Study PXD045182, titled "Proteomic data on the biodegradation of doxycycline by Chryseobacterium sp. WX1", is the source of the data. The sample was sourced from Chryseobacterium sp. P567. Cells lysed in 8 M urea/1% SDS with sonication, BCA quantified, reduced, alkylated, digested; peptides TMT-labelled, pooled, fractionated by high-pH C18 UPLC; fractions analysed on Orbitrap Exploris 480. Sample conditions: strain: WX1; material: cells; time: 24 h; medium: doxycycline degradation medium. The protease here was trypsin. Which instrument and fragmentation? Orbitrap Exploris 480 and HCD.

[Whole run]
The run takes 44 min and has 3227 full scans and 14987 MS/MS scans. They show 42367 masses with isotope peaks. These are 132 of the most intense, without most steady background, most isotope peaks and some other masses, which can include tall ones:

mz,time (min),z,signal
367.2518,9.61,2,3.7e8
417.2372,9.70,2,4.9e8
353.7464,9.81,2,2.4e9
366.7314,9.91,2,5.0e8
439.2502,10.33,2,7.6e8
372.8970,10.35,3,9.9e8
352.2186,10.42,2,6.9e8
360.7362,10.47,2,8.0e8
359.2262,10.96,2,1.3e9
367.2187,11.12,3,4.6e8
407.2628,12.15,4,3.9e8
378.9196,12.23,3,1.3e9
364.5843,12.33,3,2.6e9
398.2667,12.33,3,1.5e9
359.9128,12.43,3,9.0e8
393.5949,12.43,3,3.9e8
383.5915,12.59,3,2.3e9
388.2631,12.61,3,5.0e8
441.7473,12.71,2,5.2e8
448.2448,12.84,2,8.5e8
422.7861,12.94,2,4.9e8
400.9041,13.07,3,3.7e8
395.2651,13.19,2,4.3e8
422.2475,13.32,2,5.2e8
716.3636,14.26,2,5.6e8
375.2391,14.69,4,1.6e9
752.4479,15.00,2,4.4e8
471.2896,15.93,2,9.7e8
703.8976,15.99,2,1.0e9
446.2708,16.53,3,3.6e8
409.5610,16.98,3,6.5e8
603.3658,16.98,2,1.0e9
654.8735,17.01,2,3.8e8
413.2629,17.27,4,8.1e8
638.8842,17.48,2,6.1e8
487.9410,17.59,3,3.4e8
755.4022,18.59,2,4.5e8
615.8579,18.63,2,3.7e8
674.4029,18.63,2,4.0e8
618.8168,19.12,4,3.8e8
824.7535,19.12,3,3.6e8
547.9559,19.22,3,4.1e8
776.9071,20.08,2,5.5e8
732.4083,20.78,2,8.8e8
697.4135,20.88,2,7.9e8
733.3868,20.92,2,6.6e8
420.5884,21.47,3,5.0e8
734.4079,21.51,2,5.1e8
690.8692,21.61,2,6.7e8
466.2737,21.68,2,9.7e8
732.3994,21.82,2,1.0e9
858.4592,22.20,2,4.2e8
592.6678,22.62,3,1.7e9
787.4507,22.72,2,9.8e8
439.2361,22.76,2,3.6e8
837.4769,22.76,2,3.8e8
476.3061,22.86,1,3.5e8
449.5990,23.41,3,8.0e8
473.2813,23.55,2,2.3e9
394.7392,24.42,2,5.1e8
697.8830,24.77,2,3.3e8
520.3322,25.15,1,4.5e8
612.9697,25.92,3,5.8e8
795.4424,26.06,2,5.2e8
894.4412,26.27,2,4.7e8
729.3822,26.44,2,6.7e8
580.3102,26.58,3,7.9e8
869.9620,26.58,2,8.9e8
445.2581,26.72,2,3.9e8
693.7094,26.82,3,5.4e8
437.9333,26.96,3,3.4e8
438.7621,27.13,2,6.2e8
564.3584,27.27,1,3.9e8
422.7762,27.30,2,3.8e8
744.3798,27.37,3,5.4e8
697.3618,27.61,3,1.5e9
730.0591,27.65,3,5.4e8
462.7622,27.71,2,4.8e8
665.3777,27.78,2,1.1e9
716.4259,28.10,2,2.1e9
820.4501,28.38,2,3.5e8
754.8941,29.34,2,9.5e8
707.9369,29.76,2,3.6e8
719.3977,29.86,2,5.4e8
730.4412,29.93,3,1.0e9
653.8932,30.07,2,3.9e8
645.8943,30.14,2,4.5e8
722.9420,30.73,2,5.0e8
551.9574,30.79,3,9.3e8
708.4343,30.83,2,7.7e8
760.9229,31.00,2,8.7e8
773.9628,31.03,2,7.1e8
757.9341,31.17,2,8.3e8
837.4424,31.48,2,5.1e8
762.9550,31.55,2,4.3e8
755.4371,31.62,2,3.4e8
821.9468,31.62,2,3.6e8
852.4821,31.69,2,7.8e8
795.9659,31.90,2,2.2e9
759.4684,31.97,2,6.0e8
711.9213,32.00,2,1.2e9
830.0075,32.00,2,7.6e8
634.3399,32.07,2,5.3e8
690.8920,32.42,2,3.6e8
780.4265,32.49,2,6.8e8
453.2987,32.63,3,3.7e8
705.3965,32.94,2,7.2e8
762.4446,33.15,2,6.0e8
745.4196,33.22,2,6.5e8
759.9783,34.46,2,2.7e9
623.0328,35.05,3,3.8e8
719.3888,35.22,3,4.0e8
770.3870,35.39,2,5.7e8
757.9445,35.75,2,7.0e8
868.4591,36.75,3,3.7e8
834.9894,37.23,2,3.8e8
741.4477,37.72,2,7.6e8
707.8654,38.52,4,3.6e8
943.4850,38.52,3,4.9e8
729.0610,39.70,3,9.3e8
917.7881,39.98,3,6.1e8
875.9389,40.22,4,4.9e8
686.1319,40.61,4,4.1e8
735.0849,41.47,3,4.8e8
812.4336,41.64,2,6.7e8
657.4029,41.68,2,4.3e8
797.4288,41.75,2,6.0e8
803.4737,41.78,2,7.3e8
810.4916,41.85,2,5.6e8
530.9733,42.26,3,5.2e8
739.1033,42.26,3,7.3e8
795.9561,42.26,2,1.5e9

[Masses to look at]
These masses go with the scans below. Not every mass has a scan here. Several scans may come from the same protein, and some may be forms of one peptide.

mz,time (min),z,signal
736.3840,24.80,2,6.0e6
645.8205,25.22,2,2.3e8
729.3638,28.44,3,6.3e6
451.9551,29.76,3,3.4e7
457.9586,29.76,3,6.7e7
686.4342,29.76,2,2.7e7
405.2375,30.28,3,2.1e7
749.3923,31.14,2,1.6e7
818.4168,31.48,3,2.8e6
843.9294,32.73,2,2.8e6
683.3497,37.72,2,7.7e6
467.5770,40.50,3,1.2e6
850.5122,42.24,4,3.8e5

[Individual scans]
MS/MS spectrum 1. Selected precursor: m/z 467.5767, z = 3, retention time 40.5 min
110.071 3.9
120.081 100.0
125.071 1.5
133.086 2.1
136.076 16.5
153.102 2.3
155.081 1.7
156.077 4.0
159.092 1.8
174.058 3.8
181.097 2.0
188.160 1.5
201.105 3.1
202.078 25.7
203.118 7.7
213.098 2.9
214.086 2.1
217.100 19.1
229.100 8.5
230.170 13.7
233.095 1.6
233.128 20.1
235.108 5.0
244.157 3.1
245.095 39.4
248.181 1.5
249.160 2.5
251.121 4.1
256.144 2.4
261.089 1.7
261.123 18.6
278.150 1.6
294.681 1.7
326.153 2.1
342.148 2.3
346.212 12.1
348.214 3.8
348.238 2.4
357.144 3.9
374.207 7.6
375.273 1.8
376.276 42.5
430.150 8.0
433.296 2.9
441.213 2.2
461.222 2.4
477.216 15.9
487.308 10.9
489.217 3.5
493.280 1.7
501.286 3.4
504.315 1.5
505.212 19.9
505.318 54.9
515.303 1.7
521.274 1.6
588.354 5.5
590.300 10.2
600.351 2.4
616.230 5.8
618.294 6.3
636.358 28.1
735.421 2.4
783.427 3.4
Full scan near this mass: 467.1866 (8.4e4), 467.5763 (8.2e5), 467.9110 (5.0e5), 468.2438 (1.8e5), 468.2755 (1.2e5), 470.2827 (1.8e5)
Rank 1: (ac)-MAPYIFMEK(tmt), 99%
Source protein: Small ribosomal subunit protein uS2 (rpsB, A0A411DHX8, Chryseobacterium indologenes)
Explained peaks: F immonium at 120.08; Y immonium at 136.08; b1 at 174.06; a2 at 217.10; cleaved tag at 230.17; int ME-CO at 233.10; int PY-CO at 233.13; y2-H2O^2 at 244.16; b2 at 245.10; int ME at 261.09; int PY at 261.12; b3 at 342.15; int PYI at 374.21; y1 at 376.28; a4 at 477.22; y2-H2O at 487.31; b4 at 505.21; y2 at 505.32; int PYIF at 521.27; a5 at 590.30; b5 at 618.29; y3 at 636.36; y4 at 783.43

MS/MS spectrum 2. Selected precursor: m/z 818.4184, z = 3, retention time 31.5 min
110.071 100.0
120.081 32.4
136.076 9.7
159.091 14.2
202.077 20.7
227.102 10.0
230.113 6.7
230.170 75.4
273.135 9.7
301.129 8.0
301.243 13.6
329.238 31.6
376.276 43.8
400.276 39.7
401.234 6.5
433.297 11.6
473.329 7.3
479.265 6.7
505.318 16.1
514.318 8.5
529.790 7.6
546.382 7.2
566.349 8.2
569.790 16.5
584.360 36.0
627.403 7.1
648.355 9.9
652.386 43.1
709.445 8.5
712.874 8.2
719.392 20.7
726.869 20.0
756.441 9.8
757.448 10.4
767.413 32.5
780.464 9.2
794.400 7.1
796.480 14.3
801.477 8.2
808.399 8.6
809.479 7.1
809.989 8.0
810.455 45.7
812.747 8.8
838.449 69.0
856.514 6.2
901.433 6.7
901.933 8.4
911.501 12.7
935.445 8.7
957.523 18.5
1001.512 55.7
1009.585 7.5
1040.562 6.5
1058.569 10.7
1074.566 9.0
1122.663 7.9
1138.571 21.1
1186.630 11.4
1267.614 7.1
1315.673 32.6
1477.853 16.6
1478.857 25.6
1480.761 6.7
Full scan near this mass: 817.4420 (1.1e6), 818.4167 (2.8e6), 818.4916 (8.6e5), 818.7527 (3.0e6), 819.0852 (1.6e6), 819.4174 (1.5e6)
Rank 1: (tmt)-VAPSPEFTQEHYADFEK(tmt), 99%
Source protein: Phosphoribosylamine--glycine ligase (purD, A0A4U8VSZ9, Chryseobacterium indologenes)
Explained peaks: H immonium at 110.07; F immonium at 120.08; Y immonium at 136.08; int PE at 227.10; int TQ at 230.11; cleaved tag at 230.17; int HY-CO at 273.14; int HY at 301.13; a1 at 301.24; b1 at 329.24; y1 at 376.28; b2 at 400.28; y2 at 505.32; b4-H2O at 566.35; y7^2 at 569.79; b4 at 584.36; y3 at 652.39; b11^2 at 726.87; y4 at 767.41; b12^2 at 808.40; b6 at 810.46; parent-NH3^3 at 812.75; y5 at 838.45; b14^2 at 901.43; b14^2 iso1 at 901.93; y13^2 at 935.45; b7 at 957.52; y6 at 1001.51; b8-H2O at 1040.56; b8 at 1058.57; y7 at 1138.57; b9 at 1186.63; y8 at 1267.61; b10 at 1315.67

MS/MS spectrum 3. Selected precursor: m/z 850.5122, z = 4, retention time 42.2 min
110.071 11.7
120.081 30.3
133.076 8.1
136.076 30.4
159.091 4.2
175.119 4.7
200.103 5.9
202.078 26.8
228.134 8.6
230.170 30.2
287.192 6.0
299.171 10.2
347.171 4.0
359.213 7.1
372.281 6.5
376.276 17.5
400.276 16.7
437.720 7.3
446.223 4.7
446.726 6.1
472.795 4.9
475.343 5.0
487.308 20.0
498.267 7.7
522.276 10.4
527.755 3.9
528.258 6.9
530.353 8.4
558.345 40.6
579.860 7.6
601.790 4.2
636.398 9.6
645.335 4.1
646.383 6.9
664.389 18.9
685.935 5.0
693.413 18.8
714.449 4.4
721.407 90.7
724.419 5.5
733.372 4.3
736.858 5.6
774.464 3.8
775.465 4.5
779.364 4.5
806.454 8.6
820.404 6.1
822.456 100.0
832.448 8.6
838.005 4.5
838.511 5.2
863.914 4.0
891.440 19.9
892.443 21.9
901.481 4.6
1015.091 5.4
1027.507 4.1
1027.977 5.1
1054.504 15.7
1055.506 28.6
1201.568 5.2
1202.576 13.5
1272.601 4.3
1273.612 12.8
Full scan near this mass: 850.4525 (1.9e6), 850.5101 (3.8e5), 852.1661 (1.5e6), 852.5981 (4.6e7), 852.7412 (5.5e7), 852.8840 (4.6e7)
Rank 1: (tmt)-EK(tmt)IDLTIVGPEAPLVAGIK(tmt)DEFK(tmt), 90%
Source protein: Phosphoribosylamine--glycine ligase (purD, A0A4U8VSZ9, Chryseobacterium indologenes)
Explained peaks: F immonium at 120.08; cleaved tag at 230.17; b1 at 359.21; y1 at 376.28; b4^2 at 472.80; b6^2 at 579.86; b7^2 at 636.40; b8^2 at 685.94; b9^2 at 714.45; y15^2 at 1015.09

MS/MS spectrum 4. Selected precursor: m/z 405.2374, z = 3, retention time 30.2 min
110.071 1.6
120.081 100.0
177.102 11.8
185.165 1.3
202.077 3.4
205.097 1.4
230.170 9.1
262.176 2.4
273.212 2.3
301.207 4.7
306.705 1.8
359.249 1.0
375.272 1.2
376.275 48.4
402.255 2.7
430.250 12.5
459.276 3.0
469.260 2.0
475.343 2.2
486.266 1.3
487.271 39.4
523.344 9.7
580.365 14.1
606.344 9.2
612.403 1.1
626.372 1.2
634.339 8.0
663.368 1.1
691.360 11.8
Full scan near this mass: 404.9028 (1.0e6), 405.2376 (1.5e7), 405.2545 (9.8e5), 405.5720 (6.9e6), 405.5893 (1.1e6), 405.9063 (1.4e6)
Rank 1: (tmt)-AEGFGFK(tmt), 99%
Source protein: Phosphoribosylamine--glycine ligase (purD, A0A4U8VSZ9, Chryseobacterium indologenes)
Explained peaks: F immonium at 120.08; int GF-CO at 177.10; int GF at 205.10; cleaved tag at 230.17; y2^2 at 262.18; a1 at 273.21; b1 at 301.21; y1-NH3 at 359.25; y1 at 376.28; a2 at 402.26; b2 at 430.25; a3 at 459.28; b3-H2O at 469.26; b3 at 487.27; y2 at 523.34; y3 at 580.37; a4 at 606.34; b4 at 634.34; a5 at 663.37; b5 at 691.36

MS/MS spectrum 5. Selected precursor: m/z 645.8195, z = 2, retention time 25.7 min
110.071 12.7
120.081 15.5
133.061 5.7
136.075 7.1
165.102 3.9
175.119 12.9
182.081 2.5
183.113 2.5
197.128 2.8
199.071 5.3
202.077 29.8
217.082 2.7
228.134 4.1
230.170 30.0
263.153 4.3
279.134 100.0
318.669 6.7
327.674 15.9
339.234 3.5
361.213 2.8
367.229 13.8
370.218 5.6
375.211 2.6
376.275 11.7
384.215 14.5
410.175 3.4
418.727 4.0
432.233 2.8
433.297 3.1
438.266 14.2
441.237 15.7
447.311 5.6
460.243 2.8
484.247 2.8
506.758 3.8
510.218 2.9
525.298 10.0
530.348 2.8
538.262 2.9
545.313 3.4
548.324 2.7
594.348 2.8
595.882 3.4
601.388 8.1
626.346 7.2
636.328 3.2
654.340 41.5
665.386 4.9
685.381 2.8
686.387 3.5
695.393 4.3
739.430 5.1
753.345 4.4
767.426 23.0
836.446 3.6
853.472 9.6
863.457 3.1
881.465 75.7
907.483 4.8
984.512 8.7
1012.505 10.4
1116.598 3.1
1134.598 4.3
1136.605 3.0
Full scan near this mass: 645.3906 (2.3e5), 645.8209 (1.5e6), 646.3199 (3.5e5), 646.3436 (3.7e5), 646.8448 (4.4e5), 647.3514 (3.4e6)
Rank 1: (tmt)-HASELNMPY, 99%
Source protein: Small ribosomal subunit protein uS2 (rpsB, A0A411DHX8, Chryseobacterium indologenes)
Explained peaks: H immonium at 110.07; Y immonium at 136.08; y1 at 182.08; int SE-H2O at 199.07; int SE at 217.08; int LN at 228.13; cleaved tag at 230.17; y2 at 279.13; b4-H2O^2 at 318.67; b4^2 at 327.67; a1 at 339.23; b1 at 367.23; b5-H2O^2 at 375.21; b5^2 at 384.22; y3 at 410.18; b6-H2O^2 at 432.23; b2 at 438.27; b6^2 at 441.24; b7^2 at 506.76; b3 at 525.30; a4 at 626.35; b4-H2O at 636.33; b4 at 654.34; a5 at 739.43; b5 at 767.43; a6 at 853.47; b6-H2O at 863.46; b6 at 881.47; a7 at 984.51; b7 at 1012.51

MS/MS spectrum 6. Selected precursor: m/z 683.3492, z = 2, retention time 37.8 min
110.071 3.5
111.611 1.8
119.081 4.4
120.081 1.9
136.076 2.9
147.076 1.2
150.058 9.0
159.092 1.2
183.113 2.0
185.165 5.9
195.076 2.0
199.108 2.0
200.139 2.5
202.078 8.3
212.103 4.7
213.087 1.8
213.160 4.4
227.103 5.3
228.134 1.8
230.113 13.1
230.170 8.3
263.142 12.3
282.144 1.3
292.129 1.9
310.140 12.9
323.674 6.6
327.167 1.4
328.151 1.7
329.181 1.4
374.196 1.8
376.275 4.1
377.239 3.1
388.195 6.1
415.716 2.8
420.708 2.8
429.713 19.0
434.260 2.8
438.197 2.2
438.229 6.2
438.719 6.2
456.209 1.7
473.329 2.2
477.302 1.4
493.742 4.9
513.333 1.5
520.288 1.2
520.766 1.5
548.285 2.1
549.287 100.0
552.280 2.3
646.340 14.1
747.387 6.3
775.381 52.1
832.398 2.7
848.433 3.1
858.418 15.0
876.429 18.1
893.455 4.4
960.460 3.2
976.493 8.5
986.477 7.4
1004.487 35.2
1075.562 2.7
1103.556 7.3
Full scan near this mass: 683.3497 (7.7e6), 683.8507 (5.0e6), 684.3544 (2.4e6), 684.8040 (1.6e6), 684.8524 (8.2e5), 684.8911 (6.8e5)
Rank 1: (tmt)-FGDPETQVLM, 99%
Source protein: Phosphoribosylamine--glycine ligase (purD, A0A4U8VSZ9, Chryseobacterium indologenes)
Explained peaks: F immonium at 120.08; y1 at 150.06; int VL-CO at 185.17; int PE-CO at 199.11; int QV-CO at 200.14; int TQ-H2O at 212.10; int DP at 213.09; int VL at 213.16; int PE at 227.10; int QV at 228.13; int TQ at 230.11; cleaved tag at 230.17; y2 at 263.14; int PET-H2O at 310.14; int PET at 328.15; int TQV at 329.18; b1 at 377.24; b2 at 434.26; int PETQ at 456.21; b3 at 549.29; b4 at 646.34; a5 at 747.39; b5 at 775.38; a6 at 848.43; b6-H2O at 858.42; b6 at 876.43; a7 at 976.49; b7-H2O at 986.48; b7 at 1004.49; a8 at 1075.56; b8 at 1103.56

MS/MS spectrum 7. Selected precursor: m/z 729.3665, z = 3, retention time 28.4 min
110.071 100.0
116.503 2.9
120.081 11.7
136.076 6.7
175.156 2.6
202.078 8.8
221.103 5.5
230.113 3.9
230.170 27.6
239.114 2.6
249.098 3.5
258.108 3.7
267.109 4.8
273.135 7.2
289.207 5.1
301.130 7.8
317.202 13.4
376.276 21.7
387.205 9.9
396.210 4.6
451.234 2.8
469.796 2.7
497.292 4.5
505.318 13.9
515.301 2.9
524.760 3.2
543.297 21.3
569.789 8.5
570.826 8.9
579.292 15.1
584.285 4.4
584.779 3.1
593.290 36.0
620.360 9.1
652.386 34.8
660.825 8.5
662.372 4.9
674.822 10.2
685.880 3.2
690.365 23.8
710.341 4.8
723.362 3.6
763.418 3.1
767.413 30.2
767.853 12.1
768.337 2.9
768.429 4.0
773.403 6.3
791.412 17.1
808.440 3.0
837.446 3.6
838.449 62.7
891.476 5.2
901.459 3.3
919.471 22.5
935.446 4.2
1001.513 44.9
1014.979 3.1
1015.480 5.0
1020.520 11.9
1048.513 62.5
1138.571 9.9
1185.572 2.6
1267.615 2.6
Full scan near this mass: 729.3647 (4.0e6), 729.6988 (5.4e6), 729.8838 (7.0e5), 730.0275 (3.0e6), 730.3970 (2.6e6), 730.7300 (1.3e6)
Against scan 2, this peptide measures about 267.16 Da lighter. Shared peaks include that scan's y3, y4, y5, y6, y7, y7^2, y8 and y13^2. Moved by the same mass: that scan's b4 to 317.20 (b1 here), b6 to 543.30 (b3 here), b7 to 690.37 (b4 here), b8 to 791.41 (b5 here), b9 to 919.47 (b6 here).
Rank 1: (tmt)-SPEFTQEHYADFEK(tmt), 99%
Source protein: Phosphoribosylamine--glycine ligase (purD, A0A4U8VSZ9, Chryseobacterium indologenes)
Explained peaks: H immonium at 110.07; F immonium at 120.08; Y immonium at 136.08; int TQ at 230.11; cleaved tag at 230.17; int EH-CO at 239.11; int EH-H2O at 249.10; int QE at 258.11; int EH at 267.11; int HY-CO at 273.14; a1 at 289.21; int HY at 301.13; b1 at 317.20; y1 at 376.28; y2 at 505.32; a3 at 515.30; b3 at 543.30; y7^2 at 569.79; b8-H2O^2 at 584.29; b8-NH3^2 at 584.78; b8^2 at 593.29; y3 at 652.39; a4 at 662.37; b9^2 at 674.82; b4 at 690.37; b10^2 at 710.34; parent-H2O^3 at 723.36; a5 at 763.42; y4 at 767.41; b11^2 at 767.85; b5-H2O at 773.40; b5 at 791.41; y5 at 838.45; a6 at 891.48; b6-H2O at 901.46; b6 at 919.47; y13^2 at 935.45; y6 at 1001.51; a7 at 1020.52; b7 at 1048.51; y7 at 1138.57; b8 at 1185.57; y8 at 1267.62

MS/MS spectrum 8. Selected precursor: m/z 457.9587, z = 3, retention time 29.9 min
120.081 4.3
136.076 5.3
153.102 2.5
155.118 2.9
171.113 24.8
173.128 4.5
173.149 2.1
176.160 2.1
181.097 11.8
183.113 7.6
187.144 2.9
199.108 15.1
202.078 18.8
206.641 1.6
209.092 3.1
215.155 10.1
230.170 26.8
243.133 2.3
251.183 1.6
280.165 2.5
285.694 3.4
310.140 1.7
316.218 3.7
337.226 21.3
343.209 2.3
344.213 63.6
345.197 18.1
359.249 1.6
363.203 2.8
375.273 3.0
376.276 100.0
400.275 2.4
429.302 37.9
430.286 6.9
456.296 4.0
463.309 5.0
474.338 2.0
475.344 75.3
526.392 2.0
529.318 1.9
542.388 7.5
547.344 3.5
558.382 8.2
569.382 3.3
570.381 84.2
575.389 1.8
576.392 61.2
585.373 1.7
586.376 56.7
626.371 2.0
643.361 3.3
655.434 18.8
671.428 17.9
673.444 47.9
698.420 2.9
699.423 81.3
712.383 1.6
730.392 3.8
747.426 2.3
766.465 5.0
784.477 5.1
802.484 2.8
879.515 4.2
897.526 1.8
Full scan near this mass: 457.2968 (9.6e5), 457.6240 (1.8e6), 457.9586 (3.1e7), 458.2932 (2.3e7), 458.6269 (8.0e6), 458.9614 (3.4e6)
Rank 1: (tmt)-NILEPTVK(tmt), 99%
Source protein: a variant or close relative of Phosphoribosylamine--glycine ligase (purD, A0A4U8VSZ9, Chryseobacterium indologenes)
Explained peaks: int PT-CO at 171.11; int PT-H2O at 181.10; int PT at 199.11; cleaved tag at 230.17; int LE at 243.13; a1 at 316.22; y4^2 at 337.23; b1 at 344.21; y1-NH3 at 359.25; y1 at 376.28; a2 at 429.30; y2 at 475.34; a3 at 542.39; y3-H2O at 558.38; b3 at 570.38; y3 at 576.39; y4-H2O at 655.43; a4 at 671.43; y4 at 673.44; b4 at 699.42; y5-H2O at 784.48; y5 at 802.48; b6-H2O at 879.52; b6 at 897.53

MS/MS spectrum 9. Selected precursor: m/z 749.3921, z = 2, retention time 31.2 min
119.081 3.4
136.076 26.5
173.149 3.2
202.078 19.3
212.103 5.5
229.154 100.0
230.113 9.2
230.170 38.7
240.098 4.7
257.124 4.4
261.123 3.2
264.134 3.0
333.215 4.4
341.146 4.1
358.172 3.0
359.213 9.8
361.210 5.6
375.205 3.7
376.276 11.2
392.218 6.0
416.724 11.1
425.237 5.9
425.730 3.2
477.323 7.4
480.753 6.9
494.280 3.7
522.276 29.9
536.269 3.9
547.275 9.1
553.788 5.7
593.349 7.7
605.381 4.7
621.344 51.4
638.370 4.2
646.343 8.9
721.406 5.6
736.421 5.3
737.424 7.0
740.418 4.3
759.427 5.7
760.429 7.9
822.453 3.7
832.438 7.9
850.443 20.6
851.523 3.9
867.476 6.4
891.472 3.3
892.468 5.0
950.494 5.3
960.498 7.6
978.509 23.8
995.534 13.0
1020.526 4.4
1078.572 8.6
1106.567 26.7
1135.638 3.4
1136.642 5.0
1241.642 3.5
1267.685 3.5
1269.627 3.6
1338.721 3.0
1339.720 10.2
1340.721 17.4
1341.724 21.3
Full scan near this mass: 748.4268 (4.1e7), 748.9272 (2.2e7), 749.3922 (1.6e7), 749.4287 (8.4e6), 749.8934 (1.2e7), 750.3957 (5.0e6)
Rank 1: (tmt)-EYVQTQQYPL, 99%
Source protein: Phosphoribosylamine--glycine ligase (purD, A0A4U8VSZ9, Chryseobacterium indologenes)
Explained peaks: Y immonium at 136.08; int QT-H2O at 212.10; y2 at 229.15; int QT at 230.11; cleaved tag at 230.17; int QQ at 257.12; int YP at 261.12; int QTQ at 358.17; b1 at 359.21; y3 at 392.22; a2 at 494.28; b2 at 522.28; a3 at 593.35; b3 at 621.34; a5 at 822.45; b5-H2O at 832.44; b5 at 850.44; b6-H2O at 960.50; b6 at 978.51; a7 at 1078.57; b7 at 1106.57; a8 at 1241.64; b8 at 1269.63

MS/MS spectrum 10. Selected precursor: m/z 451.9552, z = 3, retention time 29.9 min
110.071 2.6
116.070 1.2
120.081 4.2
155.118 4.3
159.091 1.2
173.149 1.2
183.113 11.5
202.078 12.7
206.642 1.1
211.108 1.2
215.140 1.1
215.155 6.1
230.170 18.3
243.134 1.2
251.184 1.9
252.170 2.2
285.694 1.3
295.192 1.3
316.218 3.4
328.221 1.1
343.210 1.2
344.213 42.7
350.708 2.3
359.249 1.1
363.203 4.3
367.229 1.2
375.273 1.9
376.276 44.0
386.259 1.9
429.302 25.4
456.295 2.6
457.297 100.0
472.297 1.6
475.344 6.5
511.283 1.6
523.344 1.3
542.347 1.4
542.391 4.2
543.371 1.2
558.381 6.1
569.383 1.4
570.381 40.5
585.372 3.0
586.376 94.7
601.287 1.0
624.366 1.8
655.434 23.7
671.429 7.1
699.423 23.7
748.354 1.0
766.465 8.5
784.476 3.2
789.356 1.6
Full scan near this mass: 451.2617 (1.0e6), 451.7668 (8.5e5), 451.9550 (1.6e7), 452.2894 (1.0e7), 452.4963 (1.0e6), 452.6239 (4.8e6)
Against scan 8, the neutral mass is about 18.01 Da lighter. The peaks in common include that scan's b1, b3, b4, y1 and y2. Moved by the same mass, divided by the ion's charge: scan 8's y3 to 558.38, y4 to 655.43, y4^2 to 328.22, y5 to 784.48.
Rank 1: (tmt)-NILEPT(-h2o)VK(tmt), 90%
Source protein: a variant or close relative of Phosphoribosylamine--glycine ligase (purD, A0A4U8VSZ9, Chryseobacterium indologenes)
Explained peaks: int T(-h2o)V-CO at 155.12; int T(-h2o)V at 183.11; int LE-CO at 215.14; cleaved tag at 230.17; int LE at 243.13; a1 at 316.22; y4^2 at 328.22; b1 at 344.21; y1-NH3 at 359.25; y1 at 376.28; a2 at 429.30; b2 at 457.30; y2 at 475.34; a3 at 542.39; y3 at 558.38; b3 at 570.38; y4 at 655.43; a4 at 671.43; b4 at 699.42; y5-H2O at 766.47; y5 at 784.48

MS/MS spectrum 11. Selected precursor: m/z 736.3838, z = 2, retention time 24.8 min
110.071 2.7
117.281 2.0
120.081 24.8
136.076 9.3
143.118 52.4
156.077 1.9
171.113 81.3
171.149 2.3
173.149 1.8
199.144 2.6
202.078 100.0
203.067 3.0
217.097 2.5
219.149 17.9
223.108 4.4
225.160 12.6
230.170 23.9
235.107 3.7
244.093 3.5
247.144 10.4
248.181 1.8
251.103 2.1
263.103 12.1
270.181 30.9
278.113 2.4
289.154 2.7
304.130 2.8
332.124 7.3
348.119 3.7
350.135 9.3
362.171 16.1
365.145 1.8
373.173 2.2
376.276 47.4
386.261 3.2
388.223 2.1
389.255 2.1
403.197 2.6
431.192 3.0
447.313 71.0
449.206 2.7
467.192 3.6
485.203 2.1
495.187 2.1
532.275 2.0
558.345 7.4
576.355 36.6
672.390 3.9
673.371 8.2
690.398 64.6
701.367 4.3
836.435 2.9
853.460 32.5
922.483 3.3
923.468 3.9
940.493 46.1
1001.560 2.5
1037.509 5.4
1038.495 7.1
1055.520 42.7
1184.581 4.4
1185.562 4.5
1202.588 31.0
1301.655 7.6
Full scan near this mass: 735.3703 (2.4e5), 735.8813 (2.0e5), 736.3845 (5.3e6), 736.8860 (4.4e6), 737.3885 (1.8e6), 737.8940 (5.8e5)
Rank 1: AVVFDSYNEAK(tmt), 99%
Source protein: Phosphoribosylamine--glycine ligase (purD, A0A4U8VSZ9, Chryseobacterium indologenes)
Explained peaks: F immonium at 120.08; Y immonium at 136.08; a2 at 143.12; b2 at 171.11; int VV-CO at 171.15; int VV at 199.14; int DS at 203.07; int VF-CO at 219.15; int SY-CO at 223.11; cleaved tag at 230.17; int FD-CO at 235.11; int NE at 244.09; int VF at 247.14; int SY at 251.10; int FD at 263.10; b3 at 270.18; int YN at 278.11; int FDS-H2O at 332.12; int FDS at 350.14; int VFD at 362.17; int SYN at 365.15; y1 at 376.28; y2 at 447.31; int VFDS at 449.21; b5 at 532.28; y3-H2O at 558.35; y3 at 576.36; y4-H2O at 672.39; y4-NH3 at 673.37; y4 at 690.40; y5-NH3 at 836.44; y5 at 853.46; y6-H2O at 922.48; y6-NH3 at 923.47; y6 at 940.49; y7-H2O at 1037.51; y7-NH3 at 1038.50; y7 at 1055.52; y8-H2O at 1184.58; y8-NH3 at 1185.56; y8 at 1202.59; y9 at 1301.66

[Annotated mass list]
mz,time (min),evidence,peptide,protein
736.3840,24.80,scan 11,AVVFDSYNEAK(tmt),purD
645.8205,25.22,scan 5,(tmt)-HASELNMPY,rpsB
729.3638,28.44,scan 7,(tmt)-SPEFTQEHYADFEK(tmt),purD
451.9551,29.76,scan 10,(tmt)-NILEPT(-h2o)VK(tmt),a variant or close relative of purD
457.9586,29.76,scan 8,(tmt)-NILEPTVK(tmt),a variant or close relative of purD
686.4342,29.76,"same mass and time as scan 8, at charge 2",(tmt)-NILEPTVK(tmt),a variant or close relative of purD
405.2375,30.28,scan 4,(tmt)-AEGFGFK(tmt),purD
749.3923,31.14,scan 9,(tmt)-EYVQTQQYPL,purD
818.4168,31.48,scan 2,(tmt)-VAPSPEFTQEHYADFEK(tmt),purD
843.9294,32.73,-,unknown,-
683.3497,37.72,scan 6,(tmt)-FGDPETQVLM,purD
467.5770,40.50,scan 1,(ac)-MAPYIFMEK(tmt),rpsB
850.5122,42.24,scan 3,(tmt)-EK(tmt)IDLTIVGPEAPLVAGIK(tmt)DEFK(tmt),purD

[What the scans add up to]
- Scans 1 and 5: 2 peptides of Small ribosomal subunit protein uS2 (rpsB, A0A411DHX8, Chryseobacterium indologenes). These scans cover residues 27-35 and 83-91 of its 253 residues.
- Scans 2, 3, 4, 6, 7, 8, 9, 10 and 11: 8 peptides of Phosphoribosylamine--glycine ligase (purD, A0A4U8VSZ9, Chryseobacterium indologenes) or of its close relatives.